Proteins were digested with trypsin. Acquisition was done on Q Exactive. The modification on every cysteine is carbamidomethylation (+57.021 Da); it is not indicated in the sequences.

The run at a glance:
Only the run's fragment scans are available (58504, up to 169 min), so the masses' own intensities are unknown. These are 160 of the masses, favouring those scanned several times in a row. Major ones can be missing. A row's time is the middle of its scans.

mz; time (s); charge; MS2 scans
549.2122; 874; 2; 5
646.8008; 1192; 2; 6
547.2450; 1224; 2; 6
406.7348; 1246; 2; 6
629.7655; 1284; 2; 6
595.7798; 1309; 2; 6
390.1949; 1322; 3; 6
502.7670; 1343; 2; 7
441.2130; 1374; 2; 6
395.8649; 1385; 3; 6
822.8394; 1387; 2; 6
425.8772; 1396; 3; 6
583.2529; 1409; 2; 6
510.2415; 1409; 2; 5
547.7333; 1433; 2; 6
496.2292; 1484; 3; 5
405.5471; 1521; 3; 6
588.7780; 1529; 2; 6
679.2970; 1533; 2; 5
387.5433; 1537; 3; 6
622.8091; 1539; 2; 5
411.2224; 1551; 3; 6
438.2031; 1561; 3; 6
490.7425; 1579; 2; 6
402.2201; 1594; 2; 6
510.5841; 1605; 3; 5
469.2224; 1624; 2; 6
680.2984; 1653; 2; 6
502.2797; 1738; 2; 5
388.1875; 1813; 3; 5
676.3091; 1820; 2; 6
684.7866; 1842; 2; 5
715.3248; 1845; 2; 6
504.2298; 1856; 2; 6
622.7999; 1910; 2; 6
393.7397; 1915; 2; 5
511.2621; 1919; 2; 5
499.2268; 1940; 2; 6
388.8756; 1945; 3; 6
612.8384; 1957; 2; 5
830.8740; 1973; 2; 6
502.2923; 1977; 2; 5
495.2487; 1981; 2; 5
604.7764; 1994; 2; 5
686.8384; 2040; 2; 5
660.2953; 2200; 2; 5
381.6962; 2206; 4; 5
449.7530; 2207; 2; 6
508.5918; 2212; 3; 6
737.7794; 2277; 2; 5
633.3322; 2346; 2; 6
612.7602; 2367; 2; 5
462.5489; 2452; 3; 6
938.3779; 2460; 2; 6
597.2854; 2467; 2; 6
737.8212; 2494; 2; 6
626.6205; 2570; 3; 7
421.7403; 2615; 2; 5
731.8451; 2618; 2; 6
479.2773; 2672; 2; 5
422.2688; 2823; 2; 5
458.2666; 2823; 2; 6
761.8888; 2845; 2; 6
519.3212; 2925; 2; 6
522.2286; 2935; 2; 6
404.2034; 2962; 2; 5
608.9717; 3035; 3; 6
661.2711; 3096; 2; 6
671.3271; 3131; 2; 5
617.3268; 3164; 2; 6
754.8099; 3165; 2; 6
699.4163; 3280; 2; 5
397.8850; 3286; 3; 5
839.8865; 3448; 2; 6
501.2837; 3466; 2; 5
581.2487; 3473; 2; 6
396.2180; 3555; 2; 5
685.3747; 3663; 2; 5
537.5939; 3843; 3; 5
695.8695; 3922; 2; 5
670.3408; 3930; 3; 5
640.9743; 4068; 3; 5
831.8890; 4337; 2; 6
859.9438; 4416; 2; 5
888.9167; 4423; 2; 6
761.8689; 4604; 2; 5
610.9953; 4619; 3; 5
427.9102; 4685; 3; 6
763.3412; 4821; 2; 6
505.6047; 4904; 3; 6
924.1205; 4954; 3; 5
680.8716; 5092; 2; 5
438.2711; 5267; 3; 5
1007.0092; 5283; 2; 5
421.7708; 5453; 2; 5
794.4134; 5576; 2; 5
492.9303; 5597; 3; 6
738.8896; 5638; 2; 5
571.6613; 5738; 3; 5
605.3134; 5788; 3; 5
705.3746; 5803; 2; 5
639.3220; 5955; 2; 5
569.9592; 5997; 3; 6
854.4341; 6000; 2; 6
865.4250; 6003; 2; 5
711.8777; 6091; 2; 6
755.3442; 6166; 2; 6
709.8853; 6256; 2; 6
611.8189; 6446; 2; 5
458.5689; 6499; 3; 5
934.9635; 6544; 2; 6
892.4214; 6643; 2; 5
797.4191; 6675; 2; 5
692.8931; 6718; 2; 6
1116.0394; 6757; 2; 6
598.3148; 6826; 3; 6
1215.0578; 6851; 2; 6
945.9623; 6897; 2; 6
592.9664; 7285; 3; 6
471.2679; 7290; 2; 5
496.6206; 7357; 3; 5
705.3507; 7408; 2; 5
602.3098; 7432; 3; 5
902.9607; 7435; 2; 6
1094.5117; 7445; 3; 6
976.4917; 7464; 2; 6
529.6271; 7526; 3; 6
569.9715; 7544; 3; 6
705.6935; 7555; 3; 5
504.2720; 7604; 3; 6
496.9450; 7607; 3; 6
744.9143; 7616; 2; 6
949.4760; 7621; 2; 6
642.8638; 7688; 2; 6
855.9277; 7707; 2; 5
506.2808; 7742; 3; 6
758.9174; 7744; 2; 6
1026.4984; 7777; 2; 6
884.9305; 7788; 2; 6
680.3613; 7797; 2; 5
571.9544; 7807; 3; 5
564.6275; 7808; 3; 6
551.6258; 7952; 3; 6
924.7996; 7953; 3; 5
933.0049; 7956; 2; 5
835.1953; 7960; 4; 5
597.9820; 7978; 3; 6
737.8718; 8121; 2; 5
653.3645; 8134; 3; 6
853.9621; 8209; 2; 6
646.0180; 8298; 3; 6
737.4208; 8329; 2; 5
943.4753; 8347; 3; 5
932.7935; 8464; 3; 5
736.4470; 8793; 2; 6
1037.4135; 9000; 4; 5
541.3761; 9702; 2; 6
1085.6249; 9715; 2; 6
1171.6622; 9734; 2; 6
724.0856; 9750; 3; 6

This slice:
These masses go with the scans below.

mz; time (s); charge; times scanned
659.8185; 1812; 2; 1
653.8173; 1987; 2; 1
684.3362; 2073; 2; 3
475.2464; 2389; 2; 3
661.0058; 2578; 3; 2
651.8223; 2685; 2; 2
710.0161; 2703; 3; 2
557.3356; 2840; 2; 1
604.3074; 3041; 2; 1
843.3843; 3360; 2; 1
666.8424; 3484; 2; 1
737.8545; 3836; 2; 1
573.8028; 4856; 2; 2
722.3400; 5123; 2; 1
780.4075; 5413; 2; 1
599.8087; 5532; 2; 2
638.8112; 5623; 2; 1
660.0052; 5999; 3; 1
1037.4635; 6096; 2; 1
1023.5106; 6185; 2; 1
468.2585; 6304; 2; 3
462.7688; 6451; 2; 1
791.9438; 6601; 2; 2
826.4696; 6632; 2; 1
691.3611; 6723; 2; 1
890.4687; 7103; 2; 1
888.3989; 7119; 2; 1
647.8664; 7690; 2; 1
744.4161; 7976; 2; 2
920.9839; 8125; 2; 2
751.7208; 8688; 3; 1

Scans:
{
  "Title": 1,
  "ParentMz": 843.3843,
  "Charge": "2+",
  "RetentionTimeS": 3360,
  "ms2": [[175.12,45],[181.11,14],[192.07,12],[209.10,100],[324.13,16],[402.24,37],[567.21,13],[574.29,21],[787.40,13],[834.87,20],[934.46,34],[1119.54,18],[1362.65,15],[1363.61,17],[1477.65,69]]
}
Matches:
  AHDENNAFNVGDQVR | 99%
Fragment annotation: y1 175.12 | a2 181.11 | b2 209.10 | b3 324.13 | y3 402.24 | b5 567.21 | y5 574.29 | y7 787.40 | precursor-NH3²⁺ 834.87 | y8 934.46 | y10 1119.54 | y12 1362.65 | y13 1477.65

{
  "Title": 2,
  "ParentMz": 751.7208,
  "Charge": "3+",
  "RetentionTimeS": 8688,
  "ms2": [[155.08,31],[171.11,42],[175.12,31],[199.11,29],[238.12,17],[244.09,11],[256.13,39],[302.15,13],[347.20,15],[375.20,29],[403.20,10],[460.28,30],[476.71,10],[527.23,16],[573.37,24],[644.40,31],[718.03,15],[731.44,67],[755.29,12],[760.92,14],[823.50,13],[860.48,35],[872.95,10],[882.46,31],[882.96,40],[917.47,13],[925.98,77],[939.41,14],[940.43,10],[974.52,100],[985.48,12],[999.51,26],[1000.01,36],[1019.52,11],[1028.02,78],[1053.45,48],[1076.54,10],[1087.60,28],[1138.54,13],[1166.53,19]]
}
Matches:
  TPGFSGADLANLLNESAILTAR, carrying a sodium ion in place of a proton (+21.982 Da) at an undetermined site | 90%
Fragment annotation: int(PG) 155.08 | a2 171.11 | y1 175.12 | b2 199.11 | b3-H2O 238.12 | int(NE) 244.09 | b3 256.13 | int(PGF) 302.15 | y3 347.20 | a4 375.20 | b4 403.20 | y4 460.28 | y5 573.37 | y6 644.40 | y21³⁺ 718.03 | y7 731.44 | b8 755.29 | y8 860.48 | y17²⁺ 882.46 | y17²⁺ isotope 882.96 | y18-NH3²⁺ 917.47 | y18²⁺ 925.98 | b10 939.41 | y9 974.52 | y19²⁺ 999.51 | y19²⁺ isotope 1000.01 | y20-NH3²⁺ 1019.52 | y20²⁺ 1028.02 | b11 1053.45 | y21²⁺ 1076.54 | y10 1087.60 | a12 1138.54 | b12 1166.53

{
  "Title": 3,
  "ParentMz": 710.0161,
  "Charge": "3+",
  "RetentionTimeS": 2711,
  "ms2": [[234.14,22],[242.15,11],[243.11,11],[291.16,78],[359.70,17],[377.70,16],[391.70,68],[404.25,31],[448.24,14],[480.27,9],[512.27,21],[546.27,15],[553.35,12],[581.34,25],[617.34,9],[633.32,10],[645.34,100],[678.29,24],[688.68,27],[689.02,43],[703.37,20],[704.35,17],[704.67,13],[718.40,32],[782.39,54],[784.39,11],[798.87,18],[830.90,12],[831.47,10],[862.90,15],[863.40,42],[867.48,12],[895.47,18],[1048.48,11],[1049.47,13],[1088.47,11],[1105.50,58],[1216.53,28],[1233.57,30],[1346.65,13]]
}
Matches:
  M[+15.9949]REIVHIQGGQCGNQIGSK | 99%
Fragment annotation: y2 234.14 | int(IQ) 242.15 | int(NQ) 243.11 | y3 291.16 | b6²⁺ 391.70 | y4 404.25 | b7²⁺ 448.24 | b8²⁺ 512.27 | b4 546.27 | b5-CH4SO 581.34 | a5 617.34 | b11²⁺ 633.32 | b5 645.34 | precursor-CH4SO³⁺ 688.68 | precursor-CH4SO³⁺ isotope 689.02 | y7 703.37 | b6-CH4SO 718.40 | b6 782.39 | b14²⁺ 798.87 | b7-CH4SO 831.47 | b15²⁺ 862.90 | y8 863.40 | a7 867.48 | b7 895.47 | y10 1048.48 | y11-NH3 1088.47 | y11 1105.50 | y12-NH3 1216.53 | y12 1233.57

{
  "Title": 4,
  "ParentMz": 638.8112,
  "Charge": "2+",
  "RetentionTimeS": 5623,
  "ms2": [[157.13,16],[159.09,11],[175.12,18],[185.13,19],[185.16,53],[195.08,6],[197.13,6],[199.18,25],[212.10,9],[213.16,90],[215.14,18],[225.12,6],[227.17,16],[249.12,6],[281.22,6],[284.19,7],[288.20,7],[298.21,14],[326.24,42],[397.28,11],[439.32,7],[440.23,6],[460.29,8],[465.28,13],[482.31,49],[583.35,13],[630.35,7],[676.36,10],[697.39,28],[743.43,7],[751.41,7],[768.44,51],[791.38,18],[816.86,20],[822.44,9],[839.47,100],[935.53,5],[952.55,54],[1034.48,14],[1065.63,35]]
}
Matches:
  ELGWDTDLTAR | 90%
Fragment annotation: imm. W 159.09 | y1 175.12 | a2 215.14 | b2-H2O 225.12 | y4 460.29 | y6 676.36 | y7 791.38 | y9 1034.48

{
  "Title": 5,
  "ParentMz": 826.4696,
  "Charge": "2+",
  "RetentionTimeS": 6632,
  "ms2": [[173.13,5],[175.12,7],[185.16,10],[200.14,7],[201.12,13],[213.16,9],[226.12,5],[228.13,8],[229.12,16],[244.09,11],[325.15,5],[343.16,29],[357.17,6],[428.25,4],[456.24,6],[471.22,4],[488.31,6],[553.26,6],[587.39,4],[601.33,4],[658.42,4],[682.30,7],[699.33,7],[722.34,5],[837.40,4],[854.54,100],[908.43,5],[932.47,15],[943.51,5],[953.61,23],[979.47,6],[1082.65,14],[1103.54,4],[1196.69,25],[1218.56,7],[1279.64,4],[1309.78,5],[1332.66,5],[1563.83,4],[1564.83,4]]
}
Matches:
  VENLNEVPVAVSVLR[+14.0157] | 30%
  something unlisted | 70%
Fragment annotation: int(VL-CO) 185.16 | int(NL-CO) 200.14 | a2 201.12 | int(VL) 213.16 | int(NL) 228.13 | b2 229.12 | int(EN) 244.09 | b3-H2O 325.15 | b3 343.16 | int(ENL) 357.17 | a4 428.25 | b4 456.24 | int(ENLN) 471.22 | y4 488.31 | b5-NH3 553.26 | y5 587.39 | y6 658.42 | b6-NH3 682.30 | b6 699.33 | y8 854.54 | y9 953.61 | y10 1082.65 | y11 1196.69 | y12 1309.78

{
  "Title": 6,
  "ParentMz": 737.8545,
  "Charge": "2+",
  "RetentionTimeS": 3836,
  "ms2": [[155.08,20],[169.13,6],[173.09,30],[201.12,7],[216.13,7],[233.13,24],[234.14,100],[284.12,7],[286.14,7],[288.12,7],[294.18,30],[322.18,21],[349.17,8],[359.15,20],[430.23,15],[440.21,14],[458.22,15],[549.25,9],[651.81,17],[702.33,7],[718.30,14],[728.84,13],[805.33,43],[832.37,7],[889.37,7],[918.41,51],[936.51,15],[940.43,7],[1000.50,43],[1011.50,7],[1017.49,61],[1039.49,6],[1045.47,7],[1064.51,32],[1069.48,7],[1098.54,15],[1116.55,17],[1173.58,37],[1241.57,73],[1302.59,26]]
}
Matches: not identified

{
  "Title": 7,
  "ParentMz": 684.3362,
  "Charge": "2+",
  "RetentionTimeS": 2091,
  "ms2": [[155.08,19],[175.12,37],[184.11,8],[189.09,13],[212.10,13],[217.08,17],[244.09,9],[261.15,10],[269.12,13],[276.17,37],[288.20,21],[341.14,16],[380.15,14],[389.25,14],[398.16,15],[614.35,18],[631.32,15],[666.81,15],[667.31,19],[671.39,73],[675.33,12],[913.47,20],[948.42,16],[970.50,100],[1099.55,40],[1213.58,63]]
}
Matches:
  PGGEGGGGQGPQLTR | 99%
Fragment annotation: b2 155.08 | y1 175.12 | a3 184.11 | b3 212.10 | y2 276.17 | b4 341.14 | b5-H2O 380.15 | y3 389.25 | b5 398.16 | y5 614.35 | y6 671.39 | precursor-H2O²⁺ 675.33 | y9 913.47 | y10 970.50 | y13 1213.58

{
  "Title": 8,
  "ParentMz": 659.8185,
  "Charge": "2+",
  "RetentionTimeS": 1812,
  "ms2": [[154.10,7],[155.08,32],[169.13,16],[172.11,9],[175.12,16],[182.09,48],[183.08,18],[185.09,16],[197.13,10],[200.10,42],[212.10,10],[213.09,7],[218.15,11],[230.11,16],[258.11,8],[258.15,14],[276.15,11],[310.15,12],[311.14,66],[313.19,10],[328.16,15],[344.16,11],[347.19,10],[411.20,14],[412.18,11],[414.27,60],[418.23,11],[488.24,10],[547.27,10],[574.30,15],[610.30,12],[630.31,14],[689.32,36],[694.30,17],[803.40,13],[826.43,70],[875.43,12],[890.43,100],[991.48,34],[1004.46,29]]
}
Matches:
  QAQTPVM[+15.9949]EAAEK | 99%
Fragment annotation: int(PV-CO) 169.13 | a2 172.11 | b2-H2O 182.09 | b2-NH3 183.08 | int(PV) 197.13 | b2 200.10 | int(QT-H2O) 212.10 | int(QT) 230.11 | y2-H2O 258.15 | y2 276.15 | b3-H2O 310.15 | b3-NH3 311.14 | b3 328.16 | int(PVM[+15.9949]) 344.16 | y3 347.19 | b4-H2O 411.20 | b4-NH3 412.18 | y4 418.23 | y5 547.27 | y6-CH4SO 630.31 | y6 694.30 | y8-CH4SO 826.43 | y8 890.43 | y9 991.48

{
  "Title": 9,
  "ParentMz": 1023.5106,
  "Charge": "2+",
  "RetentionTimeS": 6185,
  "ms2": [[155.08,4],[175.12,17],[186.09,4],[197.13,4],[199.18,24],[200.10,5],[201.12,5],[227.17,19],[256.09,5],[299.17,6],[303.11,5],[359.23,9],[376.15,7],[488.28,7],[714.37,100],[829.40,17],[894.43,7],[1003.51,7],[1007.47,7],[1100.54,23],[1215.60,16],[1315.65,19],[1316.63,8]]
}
Matches:
  LIIDM[+15.9949]ETNGTIDPEEAIR | 90%
Fragment annotation: y1 175.12 | a2 199.18 | b2 227.17 | y3 359.23 | int(IDM[+15.9949]) 376.15 | y4 488.28 | y6 714.37 | y7 829.40 | y12 1315.65

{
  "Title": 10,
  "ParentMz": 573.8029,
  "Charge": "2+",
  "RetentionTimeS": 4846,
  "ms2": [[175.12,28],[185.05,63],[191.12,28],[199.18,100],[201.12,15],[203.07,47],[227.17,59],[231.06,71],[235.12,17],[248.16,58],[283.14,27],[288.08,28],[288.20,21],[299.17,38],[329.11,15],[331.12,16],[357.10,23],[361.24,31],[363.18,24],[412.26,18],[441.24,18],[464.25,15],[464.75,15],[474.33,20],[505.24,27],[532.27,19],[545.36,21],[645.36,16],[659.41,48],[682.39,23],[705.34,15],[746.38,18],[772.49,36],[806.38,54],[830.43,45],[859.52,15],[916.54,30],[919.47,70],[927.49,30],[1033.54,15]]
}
Matches:
  DDGSLNALITK | 99%
Fragment annotation: a2 203.07 | b2 231.06 | y2 248.16 | b3 288.08 | int(LNA) 299.17 | b4-H2O 357.10 | y3 361.24 | int(LNAL) 412.26 | y4 474.33 | y5 545.36 | y6 659.41 | y7 772.49 | y8 859.52 | y9 916.54

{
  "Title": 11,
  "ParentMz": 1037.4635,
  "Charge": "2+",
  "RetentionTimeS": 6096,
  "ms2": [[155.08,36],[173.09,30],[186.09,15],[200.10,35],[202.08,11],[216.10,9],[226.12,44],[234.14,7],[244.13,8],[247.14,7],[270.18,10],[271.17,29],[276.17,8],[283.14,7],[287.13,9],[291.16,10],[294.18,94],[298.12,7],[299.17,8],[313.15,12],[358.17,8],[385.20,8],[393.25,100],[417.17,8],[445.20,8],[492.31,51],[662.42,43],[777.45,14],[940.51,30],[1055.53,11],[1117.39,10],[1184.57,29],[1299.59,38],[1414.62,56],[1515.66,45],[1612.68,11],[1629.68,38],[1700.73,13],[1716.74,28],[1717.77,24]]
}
Matches:
  ATANSNTDDEDYDGLVVFK | 99%
Fragment annotation: b2-H2O 155.08 | b2 173.09 | int(AN) 186.09 | int(NS) 202.08 | int(NT) 216.10 | b3-H2O 226.12 | b3 244.13 | int(VF) 247.14 | int(GLV) 270.18 | y2-H2O 276.17 | int(TAN) 287.13 | y2 294.18 | b4 358.17 | y3 393.25 | b5 445.20 | y4 492.31 | y6 662.42 | y7 777.45 | y8 940.51 | y9 1055.53 | b11-NH3 1117.39 | y10 1184.57 | y11 1299.59 | y12 1414.62 | y13 1515.66 | y14-NH3 1612.68 | y15 1716.74

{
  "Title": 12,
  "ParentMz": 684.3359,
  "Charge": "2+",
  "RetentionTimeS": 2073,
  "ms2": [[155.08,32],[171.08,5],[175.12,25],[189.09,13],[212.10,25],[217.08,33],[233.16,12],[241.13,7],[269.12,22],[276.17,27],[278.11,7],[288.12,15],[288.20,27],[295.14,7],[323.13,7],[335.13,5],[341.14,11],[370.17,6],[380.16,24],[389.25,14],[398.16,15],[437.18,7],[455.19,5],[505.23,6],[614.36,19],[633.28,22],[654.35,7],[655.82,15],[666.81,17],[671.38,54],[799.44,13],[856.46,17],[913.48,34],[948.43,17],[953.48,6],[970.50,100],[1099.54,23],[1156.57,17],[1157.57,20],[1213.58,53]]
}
Same precursor as scan 7 and at about the same time. Shared peaks include scan 7's y1, y2, y3, y5, y6, y9, y10 and y13.
Matches:
  PGGEGGGGQGPQLTR | 90%
  GPGEGGGGQGPQLTR | 10%
Fragment annotation, taking the likeliest candidate: b2 155.08 | y1 175.12 | b3 212.10 | y2 276.17 | b4-H2O 323.13 | b4 341.14 | a5 370.17 | b5-H2O 380.16 | y3 389.25 | b5 398.16 | b6-H2O 437.18 | b6 455.19 | y5 614.36 | y6-NH3 654.35 | y6 671.38 | y7 799.44 | y8 856.46 | y9 913.48 | y10-NH3 953.48 | y10 970.50 | y12 1156.57 | y12 isotope 1157.57 | y13 1213.58

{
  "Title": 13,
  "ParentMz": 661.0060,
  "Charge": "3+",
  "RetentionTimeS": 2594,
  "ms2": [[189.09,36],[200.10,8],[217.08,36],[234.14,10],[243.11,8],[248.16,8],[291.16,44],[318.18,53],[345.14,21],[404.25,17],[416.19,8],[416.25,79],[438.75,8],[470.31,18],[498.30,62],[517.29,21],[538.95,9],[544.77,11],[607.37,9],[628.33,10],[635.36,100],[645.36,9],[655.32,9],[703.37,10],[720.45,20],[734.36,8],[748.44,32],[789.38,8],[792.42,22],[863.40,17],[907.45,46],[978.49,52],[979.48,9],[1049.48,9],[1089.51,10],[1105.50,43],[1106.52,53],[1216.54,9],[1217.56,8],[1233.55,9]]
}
Relative to scan 3, the neutral mass is about 147.03 Da lighter. Recurring here: scan 3's y2, y3, y4, y7, y8, y11 and y12. Shifted by that mass, divided by the ion's charge: scan 3's b5 to 498.30 (b4 here), b6 to 635.36 (b5 here), b6²⁺ to 318.18 (b5²⁺ here), b7 to 748.44 (b6 here), b8²⁺ to 438.75 (b7²⁺ here).
Matches:
  REIVHIQGGQCGNQIGSK | 99%
Fragment annotation: y2 234.14 | int(NQ) 243.11 | y3 291.16 | b5²⁺ 318.18 | y4 404.25 | b7²⁺ 438.75 | a4 470.31 | b4 498.30 | a5 607.37 | b5 635.36 | precursor-NH3³⁺ 655.32 | y7 703.37 | a6 720.45 | b6 748.44 | b14²⁺ 789.38 | y8 863.40 | y11 1105.50 | y12-NH3 1216.54 | y12 1233.55

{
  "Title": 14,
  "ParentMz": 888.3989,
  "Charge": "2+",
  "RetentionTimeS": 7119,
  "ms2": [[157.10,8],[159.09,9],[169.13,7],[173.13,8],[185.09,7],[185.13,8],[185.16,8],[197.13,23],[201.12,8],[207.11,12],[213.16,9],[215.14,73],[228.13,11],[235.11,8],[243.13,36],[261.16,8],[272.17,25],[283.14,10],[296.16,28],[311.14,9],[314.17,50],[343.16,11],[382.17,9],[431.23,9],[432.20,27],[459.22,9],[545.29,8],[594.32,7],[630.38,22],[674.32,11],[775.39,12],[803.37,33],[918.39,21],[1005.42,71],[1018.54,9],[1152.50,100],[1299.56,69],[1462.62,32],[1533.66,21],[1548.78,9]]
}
Matches:
  EIAYFFSDEEICPR | 99%
Fragment annotation: int(IA) 185.13 | int(AY-CO) 207.11 | a2 215.14 | int(AY) 235.11 | b2 243.13 | y2 272.17 | int(YF-CO) 283.14 | b3-H2O 296.16 | int(YF) 311.14 | b3 314.17 | int(AYF) 382.17 | y3 432.20 | b4-H2O 459.22 | y4 545.29 | y5 674.32 | y6 803.37 | y7 918.39 | y8 1005.42 | y9 1152.50 | y10 1299.56 | y11 1462.62 | y12 1533.66

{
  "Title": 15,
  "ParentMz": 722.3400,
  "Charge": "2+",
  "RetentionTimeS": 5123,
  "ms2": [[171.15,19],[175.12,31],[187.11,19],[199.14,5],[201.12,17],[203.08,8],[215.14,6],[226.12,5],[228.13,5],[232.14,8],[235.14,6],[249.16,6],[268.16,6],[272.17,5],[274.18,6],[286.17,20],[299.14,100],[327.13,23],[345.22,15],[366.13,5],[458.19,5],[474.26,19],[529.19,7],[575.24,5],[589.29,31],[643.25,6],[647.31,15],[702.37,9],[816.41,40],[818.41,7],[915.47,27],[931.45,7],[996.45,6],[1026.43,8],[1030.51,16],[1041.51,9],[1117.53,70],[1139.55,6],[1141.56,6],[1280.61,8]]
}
Matches:
  YYSDVNIDEIGR | 99%
Fragment annotation: y1 175.12 | int(NI) 228.13 | y2 232.14 | a2 299.14 | b2 327.13 | y3 345.22 | int(YSD) 366.13 | y4 474.26 | b4 529.19 | y5 589.29 | y6 702.37 | y7 816.41 | y8 915.47 | y9 1030.51 | y10 1117.53 | y11 1280.61

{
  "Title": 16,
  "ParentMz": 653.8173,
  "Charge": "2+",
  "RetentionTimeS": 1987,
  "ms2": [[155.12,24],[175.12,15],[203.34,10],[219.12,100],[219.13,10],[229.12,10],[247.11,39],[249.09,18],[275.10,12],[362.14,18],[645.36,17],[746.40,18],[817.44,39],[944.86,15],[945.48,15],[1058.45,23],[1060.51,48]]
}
Matches:
  M[+15.9949]VDQATGQELAK | 90%
Fragment annotation: a2 219.12 | b2 247.11 | b3 362.14 | y6 645.36 | y7 746.40 | y8 817.44 | y9 945.48 | y10 1060.51

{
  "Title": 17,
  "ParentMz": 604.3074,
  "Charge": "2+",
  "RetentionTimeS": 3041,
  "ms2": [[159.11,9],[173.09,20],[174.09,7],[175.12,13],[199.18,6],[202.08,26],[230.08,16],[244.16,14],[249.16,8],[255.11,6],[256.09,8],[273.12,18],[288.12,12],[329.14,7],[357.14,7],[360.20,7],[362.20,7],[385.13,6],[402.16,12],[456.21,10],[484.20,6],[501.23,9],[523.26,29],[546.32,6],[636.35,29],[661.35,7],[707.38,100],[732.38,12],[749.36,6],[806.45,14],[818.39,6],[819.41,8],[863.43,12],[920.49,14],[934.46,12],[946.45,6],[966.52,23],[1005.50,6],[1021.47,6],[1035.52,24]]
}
Matches:
  TADNVAIYNAR | 99%
Fragment annotation: b2 173.09 | y1 175.12 | int(DN-CO) 202.08 | int(DN) 230.08 | b3 288.12 | int(DNV) 329.14 | y3 360.20 | b4-NH3 385.13 | b4 402.16 | b5-NH3 484.20 | b5 501.23 | y4 523.26 | y6 707.38 | y7 806.45 | y8 920.49 | y9 1035.52

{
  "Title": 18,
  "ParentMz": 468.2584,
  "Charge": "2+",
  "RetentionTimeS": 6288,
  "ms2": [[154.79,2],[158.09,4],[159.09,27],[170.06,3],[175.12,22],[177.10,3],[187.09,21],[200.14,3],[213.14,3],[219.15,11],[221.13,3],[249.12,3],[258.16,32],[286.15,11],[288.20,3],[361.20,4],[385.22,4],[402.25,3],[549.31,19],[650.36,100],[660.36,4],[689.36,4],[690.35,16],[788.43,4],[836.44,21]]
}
Matches:
  VWTFNLR | 99%
Fragment annotation: y1-NH3 158.09 | imm. W 159.09 | y1 175.12 | int(TF-CO) 221.13 | int(TF) 249.12 | a2 258.16 | b2 286.15 | y2 288.20 | y3-NH3 385.22 | y3 402.25 | y4 549.31 | y5 650.36 | y6 836.44

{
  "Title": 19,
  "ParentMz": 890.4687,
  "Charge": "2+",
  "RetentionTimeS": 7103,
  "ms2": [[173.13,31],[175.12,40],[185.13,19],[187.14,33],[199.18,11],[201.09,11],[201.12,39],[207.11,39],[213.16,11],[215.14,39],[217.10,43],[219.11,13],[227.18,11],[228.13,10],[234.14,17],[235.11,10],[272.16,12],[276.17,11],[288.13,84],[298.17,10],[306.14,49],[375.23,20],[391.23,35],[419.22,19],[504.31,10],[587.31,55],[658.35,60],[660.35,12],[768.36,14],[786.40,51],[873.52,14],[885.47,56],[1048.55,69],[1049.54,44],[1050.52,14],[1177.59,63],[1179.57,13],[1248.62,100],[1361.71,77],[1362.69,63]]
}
Matches:
  FSAILAEYVQAPDVTR | 99%
Fragment annotation: int(VT-CO) 173.13 | y1 175.12 | int(AI) 185.13 | int(IL-CO) 199.18 | int(AE) 201.09 | int(VT) 201.12 | a2 207.11 | b2-H2O 217.10 | int(IL) 227.18 | int(VQ) 228.13 | b2 235.11 | int(SAI) 272.16 | y2 276.17 | b3-H2O 288.13 | b3 306.14 | y3 375.23 | a4 391.23 | b4 419.22 | y5 587.31 | y6 658.35 | y7 786.40 | y8 885.47 | y9 1048.55 | y10 1177.59 | y11 1248.62 | y12 1361.71

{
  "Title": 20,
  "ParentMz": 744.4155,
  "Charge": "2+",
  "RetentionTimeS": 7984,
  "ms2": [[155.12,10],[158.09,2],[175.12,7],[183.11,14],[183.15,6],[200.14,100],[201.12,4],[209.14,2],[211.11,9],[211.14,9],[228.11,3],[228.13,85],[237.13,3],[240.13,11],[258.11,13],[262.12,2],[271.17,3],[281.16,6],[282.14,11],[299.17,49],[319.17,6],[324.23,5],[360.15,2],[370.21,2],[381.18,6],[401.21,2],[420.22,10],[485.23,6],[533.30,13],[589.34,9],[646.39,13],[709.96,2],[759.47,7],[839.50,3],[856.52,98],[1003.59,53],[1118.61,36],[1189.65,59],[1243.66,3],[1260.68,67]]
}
Matches:
  NLAADFPIILTSGR | 99%
Fragment annotation: y1-NH3 158.09 | y1 175.12 | int(PI-CO) 183.15 | a2 200.14 | b2-NH3 211.11 | int(PI) 211.14 | b2 228.13 | int(AAD) 258.11 | a3 271.17 | b3-H2O 281.16 | b3-NH3 282.14 | b3 299.17 | y3 319.17 | int(PII) 324.23 | int(DFP) 360.15 | b4 370.21 | y4 420.22 | b5 485.23 | y5 533.30 | y6 646.39 | y7 759.47 | y8-NH3 839.50 | y8 856.52 | y9 1003.59 | y10 1118.61 | y11 1189.65 | y12-NH3 1243.66 | y12 1260.68

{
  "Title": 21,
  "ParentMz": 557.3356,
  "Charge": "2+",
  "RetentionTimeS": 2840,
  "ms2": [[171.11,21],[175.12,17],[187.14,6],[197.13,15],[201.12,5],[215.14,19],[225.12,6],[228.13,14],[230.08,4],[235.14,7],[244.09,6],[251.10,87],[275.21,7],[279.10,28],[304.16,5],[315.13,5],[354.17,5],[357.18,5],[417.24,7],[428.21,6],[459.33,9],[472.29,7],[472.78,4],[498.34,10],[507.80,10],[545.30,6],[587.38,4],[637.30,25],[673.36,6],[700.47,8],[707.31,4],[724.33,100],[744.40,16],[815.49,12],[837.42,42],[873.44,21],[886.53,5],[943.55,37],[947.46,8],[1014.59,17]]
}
Matches:
  VAGADLQALKK | 99%
Fragment annotation: b2 171.11 | b3 228.13 | int(GAD) 244.09 | y2 275.21 | int(AGAD) 315.13 | int(DLQ) 357.18 | int(ADLQ) 428.21 | y4 459.33 | y9²⁺ 472.29 | y10²⁺ 507.80 | y5 587.38 | y6 700.47 | y7 815.49 | y8 886.53 | y9 943.55 | y10 1014.59

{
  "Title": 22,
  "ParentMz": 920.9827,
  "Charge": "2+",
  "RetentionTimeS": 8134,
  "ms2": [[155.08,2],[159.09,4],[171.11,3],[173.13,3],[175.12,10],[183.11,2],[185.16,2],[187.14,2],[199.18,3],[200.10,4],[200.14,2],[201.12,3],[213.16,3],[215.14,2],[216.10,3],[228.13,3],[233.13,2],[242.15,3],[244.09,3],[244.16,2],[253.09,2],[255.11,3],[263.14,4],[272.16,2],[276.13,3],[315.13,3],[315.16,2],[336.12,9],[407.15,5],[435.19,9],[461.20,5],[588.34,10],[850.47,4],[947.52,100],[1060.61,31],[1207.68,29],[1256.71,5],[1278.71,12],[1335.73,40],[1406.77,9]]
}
Matches:
  VGYDAGAFLPYVTGGVVR | 99%
Fragment annotation: int(VT-CO) 173.13 | y1 175.12 | int(VT-H2O) 183.11 | int(AGA) 200.10 | int(VT) 201.12 | int(TGG) 216.10 | int(DAG) 244.09 | int(YV) 263.14 | int(GAF) 276.13 | int(DAGA) 315.13 | int(VTGG) 315.16 | int(GYD) 336.12 | int(GYDA) 407.15 | b4 435.19 | y6 588.34 | y8 850.47 | y9 947.52 | y10 1060.61 | y11 1207.68 | y12 1278.71 | y13 1335.73 | y14 1406.77

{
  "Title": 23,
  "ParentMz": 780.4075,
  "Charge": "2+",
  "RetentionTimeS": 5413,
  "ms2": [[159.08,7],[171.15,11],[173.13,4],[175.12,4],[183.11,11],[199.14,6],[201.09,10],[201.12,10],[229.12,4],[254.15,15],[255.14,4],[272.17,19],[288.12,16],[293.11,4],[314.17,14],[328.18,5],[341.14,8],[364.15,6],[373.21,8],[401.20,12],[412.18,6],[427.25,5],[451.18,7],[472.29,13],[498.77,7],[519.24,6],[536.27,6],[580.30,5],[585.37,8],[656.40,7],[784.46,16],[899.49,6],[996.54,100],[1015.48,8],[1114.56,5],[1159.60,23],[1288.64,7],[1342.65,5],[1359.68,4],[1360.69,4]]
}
Matches:
  LSAEYPDQAISIPR | 99%
Fragment annotation: int(SA) 159.08 | a2 173.13 | y1 175.12 | b2-H2O 183.11 | int(AE) 201.09 | b2 201.12 | b3-H2O 254.15 | y2-NH3 255.14 | y2 272.17 | int(SAE) 288.12 | int(EY) 293.11 | int(PDQ) 341.14 | int(AEY) 364.15 | a4 373.21 | b4 401.20 | int(PDQA) 412.18 | int(SAEY) 451.18 | y4 472.29 | y9²⁺ 498.77 | y10²⁺ 580.30 | y5 585.37 | y6 656.40 | y7 784.46 | y8 899.49 | y9 996.54 | y10 1159.60 | b12 1288.64 | y12-NH3 1342.65 | y12 1359.68 | y12 isotope 1360.69

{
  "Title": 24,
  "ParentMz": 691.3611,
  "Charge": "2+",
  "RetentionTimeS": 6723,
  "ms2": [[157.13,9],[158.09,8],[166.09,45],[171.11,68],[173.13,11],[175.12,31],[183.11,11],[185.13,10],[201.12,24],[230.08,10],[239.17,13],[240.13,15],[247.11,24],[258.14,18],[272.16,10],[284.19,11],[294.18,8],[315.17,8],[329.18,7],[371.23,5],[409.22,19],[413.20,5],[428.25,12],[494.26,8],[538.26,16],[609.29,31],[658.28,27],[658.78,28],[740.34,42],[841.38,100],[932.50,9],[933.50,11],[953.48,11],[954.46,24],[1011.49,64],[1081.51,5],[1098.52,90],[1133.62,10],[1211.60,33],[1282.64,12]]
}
Matches:
  VALSGLTMAESFR | 99%
Fragment annotation: int(AL-CO) 157.13 | y1-NH3 158.09 | b2 171.11 | int(LS-CO) 173.13 | y1 175.12 | int(LS-H2O) 183.11 | int(AL) 185.13 | int(LS) 201.12 | int(LSG-H2O) 240.13 | int(LSG) 258.14 | int(ALS) 272.16 | b3 284.19 | int(ALSG) 329.18 | b4 371.23 | y3 409.22 | b5 428.25 | y4 538.26 | y5 609.29 | y6 740.34 | y7 841.38 | y8 954.46 | y9 1011.49 | y10 1098.52 | y11 1211.60 | y12 1282.64

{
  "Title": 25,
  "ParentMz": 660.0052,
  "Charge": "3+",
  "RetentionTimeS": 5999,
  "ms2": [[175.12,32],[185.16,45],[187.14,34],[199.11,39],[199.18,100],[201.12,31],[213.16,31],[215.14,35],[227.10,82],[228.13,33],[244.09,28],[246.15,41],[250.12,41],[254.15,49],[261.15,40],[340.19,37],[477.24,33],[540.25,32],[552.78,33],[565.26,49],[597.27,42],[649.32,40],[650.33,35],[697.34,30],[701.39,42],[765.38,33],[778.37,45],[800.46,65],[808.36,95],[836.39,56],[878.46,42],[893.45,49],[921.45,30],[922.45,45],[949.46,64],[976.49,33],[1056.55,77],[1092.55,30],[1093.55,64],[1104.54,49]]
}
Matches:
  RPGNDGPNIPEIDELVNK via the M+1 peak | 85%
  something unlisted | 15%
Fragment annotation: y2 261.15 | int(IPE) 340.19 | b5 540.25 | b11-H2O²⁺ 565.26 | b6 597.27 | int(PEIDEL) 697.34 | b8 808.36 | a9 893.45 | b9 921.45 | b9 isotope 922.45 | y9 1056.55

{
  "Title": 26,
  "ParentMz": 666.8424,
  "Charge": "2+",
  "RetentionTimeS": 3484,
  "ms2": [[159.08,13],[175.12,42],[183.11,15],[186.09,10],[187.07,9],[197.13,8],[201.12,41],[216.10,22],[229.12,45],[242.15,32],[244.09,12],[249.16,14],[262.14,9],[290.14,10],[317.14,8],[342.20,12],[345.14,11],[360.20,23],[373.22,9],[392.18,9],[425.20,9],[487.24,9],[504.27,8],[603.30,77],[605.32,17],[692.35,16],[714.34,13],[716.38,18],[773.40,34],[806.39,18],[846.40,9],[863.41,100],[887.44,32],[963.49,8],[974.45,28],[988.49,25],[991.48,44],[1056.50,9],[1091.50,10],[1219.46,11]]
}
Matches:
  IDIQGNSTTLDR | 99%
Fragment annotation: y1 175.12 | int(QG) 186.09 | a2 201.12 | b2 229.12 | int(IQ) 242.15 | y2 290.14 | b3 342.20 | y9-H2O²⁺ 487.24 | y4 504.27 | y5 605.32 | y6 692.35 | y7 806.39 | y8-NH3 846.40 | y8 863.41 | y9-NH3 974.45 | y9 991.48

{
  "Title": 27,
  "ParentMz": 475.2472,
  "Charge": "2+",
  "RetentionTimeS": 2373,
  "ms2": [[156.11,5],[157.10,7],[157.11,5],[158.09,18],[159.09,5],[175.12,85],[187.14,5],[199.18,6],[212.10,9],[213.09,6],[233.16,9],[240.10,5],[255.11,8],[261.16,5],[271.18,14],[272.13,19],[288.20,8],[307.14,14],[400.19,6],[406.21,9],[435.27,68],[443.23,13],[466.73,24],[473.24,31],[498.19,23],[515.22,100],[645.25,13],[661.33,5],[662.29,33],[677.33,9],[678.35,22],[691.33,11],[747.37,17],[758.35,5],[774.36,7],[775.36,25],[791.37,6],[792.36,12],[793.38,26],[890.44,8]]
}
Matches:
  GVNGFPNSR via the M+2 peak | 85%
  RDLNFER | 5%
Fragment annotation, taking the likeliest candidate: b2 157.10 | y1-H2O 157.11 | y1-NH3 158.09 | y1 175.12 | y4 473.24 | y6 677.33 | y7-NH3 774.36 | y7-NH3 isotope 775.36 | y7 791.37 | y8 890.44

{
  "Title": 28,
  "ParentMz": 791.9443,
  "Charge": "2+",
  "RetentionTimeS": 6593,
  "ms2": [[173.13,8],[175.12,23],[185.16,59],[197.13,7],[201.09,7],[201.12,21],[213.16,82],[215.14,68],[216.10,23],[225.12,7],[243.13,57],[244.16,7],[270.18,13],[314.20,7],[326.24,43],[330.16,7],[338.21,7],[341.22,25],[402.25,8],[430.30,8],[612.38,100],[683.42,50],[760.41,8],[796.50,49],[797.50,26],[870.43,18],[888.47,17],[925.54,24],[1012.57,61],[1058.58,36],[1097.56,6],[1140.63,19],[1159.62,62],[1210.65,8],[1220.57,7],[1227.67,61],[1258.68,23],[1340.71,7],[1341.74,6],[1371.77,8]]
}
Matches:
  EIISQSQ[+0.9840]LAPILNR | 99%
Fragment annotation: int(IS-CO) 173.13 | y1 175.12 | int(IS) 201.12 | a2 215.14 | int(SQ) 216.10 | b2-H2O 225.12 | b2 243.13 | int(IIS) 314.20 | int(SQ[+0.9840]L) 330.16 | b3-H2O 338.21 | int(ILN) 341.22 | y3 402.25 | y5 612.38 | y6 683.42 | y7 796.50 | y8 925.54 | y9 1012.57 | y10 1140.63 | y11-NH3 1210.65 | y11 1227.67

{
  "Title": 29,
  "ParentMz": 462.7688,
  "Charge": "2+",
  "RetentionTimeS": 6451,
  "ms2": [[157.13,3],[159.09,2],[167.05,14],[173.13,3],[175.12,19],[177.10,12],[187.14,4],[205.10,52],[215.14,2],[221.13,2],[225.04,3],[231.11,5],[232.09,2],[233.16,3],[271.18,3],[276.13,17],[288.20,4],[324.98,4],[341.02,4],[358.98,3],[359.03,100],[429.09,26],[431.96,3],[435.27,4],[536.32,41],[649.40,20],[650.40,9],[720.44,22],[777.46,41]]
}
Matches:
  FGALTFVR[+14.0157] | 60%
  something unlisted | 40%
Fragment annotation: a2 177.10 | int(LT-CO) 187.14 | b2 205.10 | int(LT) 215.14 | y2-NH3 271.18 | b3 276.13 | y2 288.20 | y3 435.27 | y4 536.32 | y5 649.40 | y6 720.44 | y7 777.46

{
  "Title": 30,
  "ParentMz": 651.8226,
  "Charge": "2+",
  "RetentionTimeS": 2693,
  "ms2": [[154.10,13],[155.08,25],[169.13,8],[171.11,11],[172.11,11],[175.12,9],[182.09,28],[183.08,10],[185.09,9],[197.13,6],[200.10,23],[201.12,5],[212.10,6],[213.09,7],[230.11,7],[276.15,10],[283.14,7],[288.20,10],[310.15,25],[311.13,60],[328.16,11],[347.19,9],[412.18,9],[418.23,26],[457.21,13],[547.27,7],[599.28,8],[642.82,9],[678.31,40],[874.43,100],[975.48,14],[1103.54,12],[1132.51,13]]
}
Compared with scan 8, the neutral mass is about 15.99 Da lighter. Recurring here: scan 8's b2, b3, y2, y3, y4 and y5. Moved by the same mass: that scan's y6 to 678.31, y8 to 874.43, y9 to 975.48.
Matches:
  QAQTPVMEAAEK | 99%
Fragment annotation: int(PV-CO) 169.13 | a2 172.11 | b2-H2O 182.09 | b2-NH3 183.08 | int(PV) 197.13 | b2 200.10 | int(QT-H2O) 212.10 | int(QT) 230.11 | y2 276.15 | b3-H2O 310.15 | b3-NH3 311.13 | b3 328.16 | y3 347.19 | b4-NH3 412.18 | y4 418.23 | int(PVME) 457.21 | y5 547.27 | int(PVMEAA) 599.28 | precursor-H2O²⁺ 642.82 | y6 678.31 | y8 874.43 | y9 975.48 | y10 1103.54

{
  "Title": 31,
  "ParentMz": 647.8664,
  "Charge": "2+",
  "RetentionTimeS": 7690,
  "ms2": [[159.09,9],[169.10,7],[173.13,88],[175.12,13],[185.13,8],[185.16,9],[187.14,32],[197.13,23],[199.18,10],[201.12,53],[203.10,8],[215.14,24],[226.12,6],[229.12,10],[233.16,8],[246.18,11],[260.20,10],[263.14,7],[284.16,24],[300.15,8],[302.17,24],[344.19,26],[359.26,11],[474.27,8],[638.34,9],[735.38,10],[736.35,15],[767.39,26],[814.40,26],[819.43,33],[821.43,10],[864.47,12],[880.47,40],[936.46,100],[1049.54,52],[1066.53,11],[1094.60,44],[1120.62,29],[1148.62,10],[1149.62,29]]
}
Matches:
  SLTLLEAADLVK + a sodium ion in place of a proton (+21.982 Da) (site open) | 90%
Fragment annotation: a2 173.13 | int(LT-CO) 187.14 | int(LT-H2O) 197.13 | b2 201.12 | int(LT) 215.14 | y2 246.18 | b3-H2O 284.16 | b3 302.17 | y3 359.26 | y6 638.34 | y7 767.39 | y8 880.47 | b9 936.46 | b10 1049.54 | y10 1094.60 | a11 1120.62 | b11 1148.62

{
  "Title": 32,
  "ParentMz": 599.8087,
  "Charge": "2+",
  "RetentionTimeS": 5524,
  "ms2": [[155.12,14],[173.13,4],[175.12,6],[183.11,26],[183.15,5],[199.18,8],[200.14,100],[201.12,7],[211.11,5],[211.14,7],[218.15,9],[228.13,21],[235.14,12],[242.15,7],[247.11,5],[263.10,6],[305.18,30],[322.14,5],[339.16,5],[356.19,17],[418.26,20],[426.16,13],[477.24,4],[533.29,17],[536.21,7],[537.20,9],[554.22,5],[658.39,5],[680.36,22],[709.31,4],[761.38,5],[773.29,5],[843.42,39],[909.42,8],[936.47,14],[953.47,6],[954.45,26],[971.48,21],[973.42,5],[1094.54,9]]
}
Matches:
  NLQYFDISAK | 99%
Fragment annotation: a2 200.14 | y2-NH3 201.12 | b2-NH3 211.11 | y2 218.15 | b2 228.13 | int(LQ) 242.15 | int(FD) 263.10 | y3 305.18 | b3-NH3 339.16 | b3 356.19 | y4 418.26 | int(YFD) 426.16 | y8-H2O²⁺ 477.24 | y5 533.29 | int(QYFD) 554.22 | y6 680.36 | y7 843.42 | y8-H2O 953.47 | y8-NH3 954.45 | y8 971.48

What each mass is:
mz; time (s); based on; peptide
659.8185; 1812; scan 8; QAQTPVM[+15.9949]EAAEK
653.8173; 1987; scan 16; M[+15.9949]VDQATGQELAK
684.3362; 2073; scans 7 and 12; PGGEGGGGQGPQLTR
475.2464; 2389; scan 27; GVNGFPNSR via the M+2 peak
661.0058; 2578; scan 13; REIVHIQGGQCGNQIGSK
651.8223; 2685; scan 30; QAQTPVMEAAEK
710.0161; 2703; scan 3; M[+15.9949]REIVHIQGGQCGNQIGSK
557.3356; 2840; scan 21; VAGADLQALKK
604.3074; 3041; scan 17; TADNVAIYNAR
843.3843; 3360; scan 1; AHDENNAFNVGDQVR
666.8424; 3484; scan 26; IDIQGNSTTLDR
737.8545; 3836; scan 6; unassigned
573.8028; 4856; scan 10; DDGSLNALITK
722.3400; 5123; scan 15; YYSDVNIDEIGR
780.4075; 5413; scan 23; LSAEYPDQAISIPR
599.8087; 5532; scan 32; NLQYFDISAK
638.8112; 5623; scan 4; ELGWDTDLTAR
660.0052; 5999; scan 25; RPGNDGPNIPEIDELVNK via the M+1 peak
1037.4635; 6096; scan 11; ATANSNTDDEDYDGLVVFK
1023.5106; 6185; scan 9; LIIDM[+15.9949]ETNGTIDPEEAIR
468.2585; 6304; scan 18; VWTFNLR
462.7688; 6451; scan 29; FGALTFVR[+14.0157] (uncertain)
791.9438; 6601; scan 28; EIISQSQ[+0.9840]LAPILNR
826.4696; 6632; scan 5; VENLNEVPVAVSVLR[+14.0157] (only a guess)
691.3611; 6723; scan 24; VALSGLTMAESFR
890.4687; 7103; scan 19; FSAILAEYVQAPDVTR
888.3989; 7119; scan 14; EIAYFFSDEEICPR
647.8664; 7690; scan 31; SLTLLEAADLVK with a sodium ion in place of a proton (+21.982 Da) (unlocalised)
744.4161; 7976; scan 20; NLAADFPIILTSGR
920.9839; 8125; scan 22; VGYDAGAFLPYVTGGVVR
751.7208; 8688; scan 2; TPGFSGADLANLLNESAILTAR plus a sodium ion in place of a proton (+21.982 Da), site not determined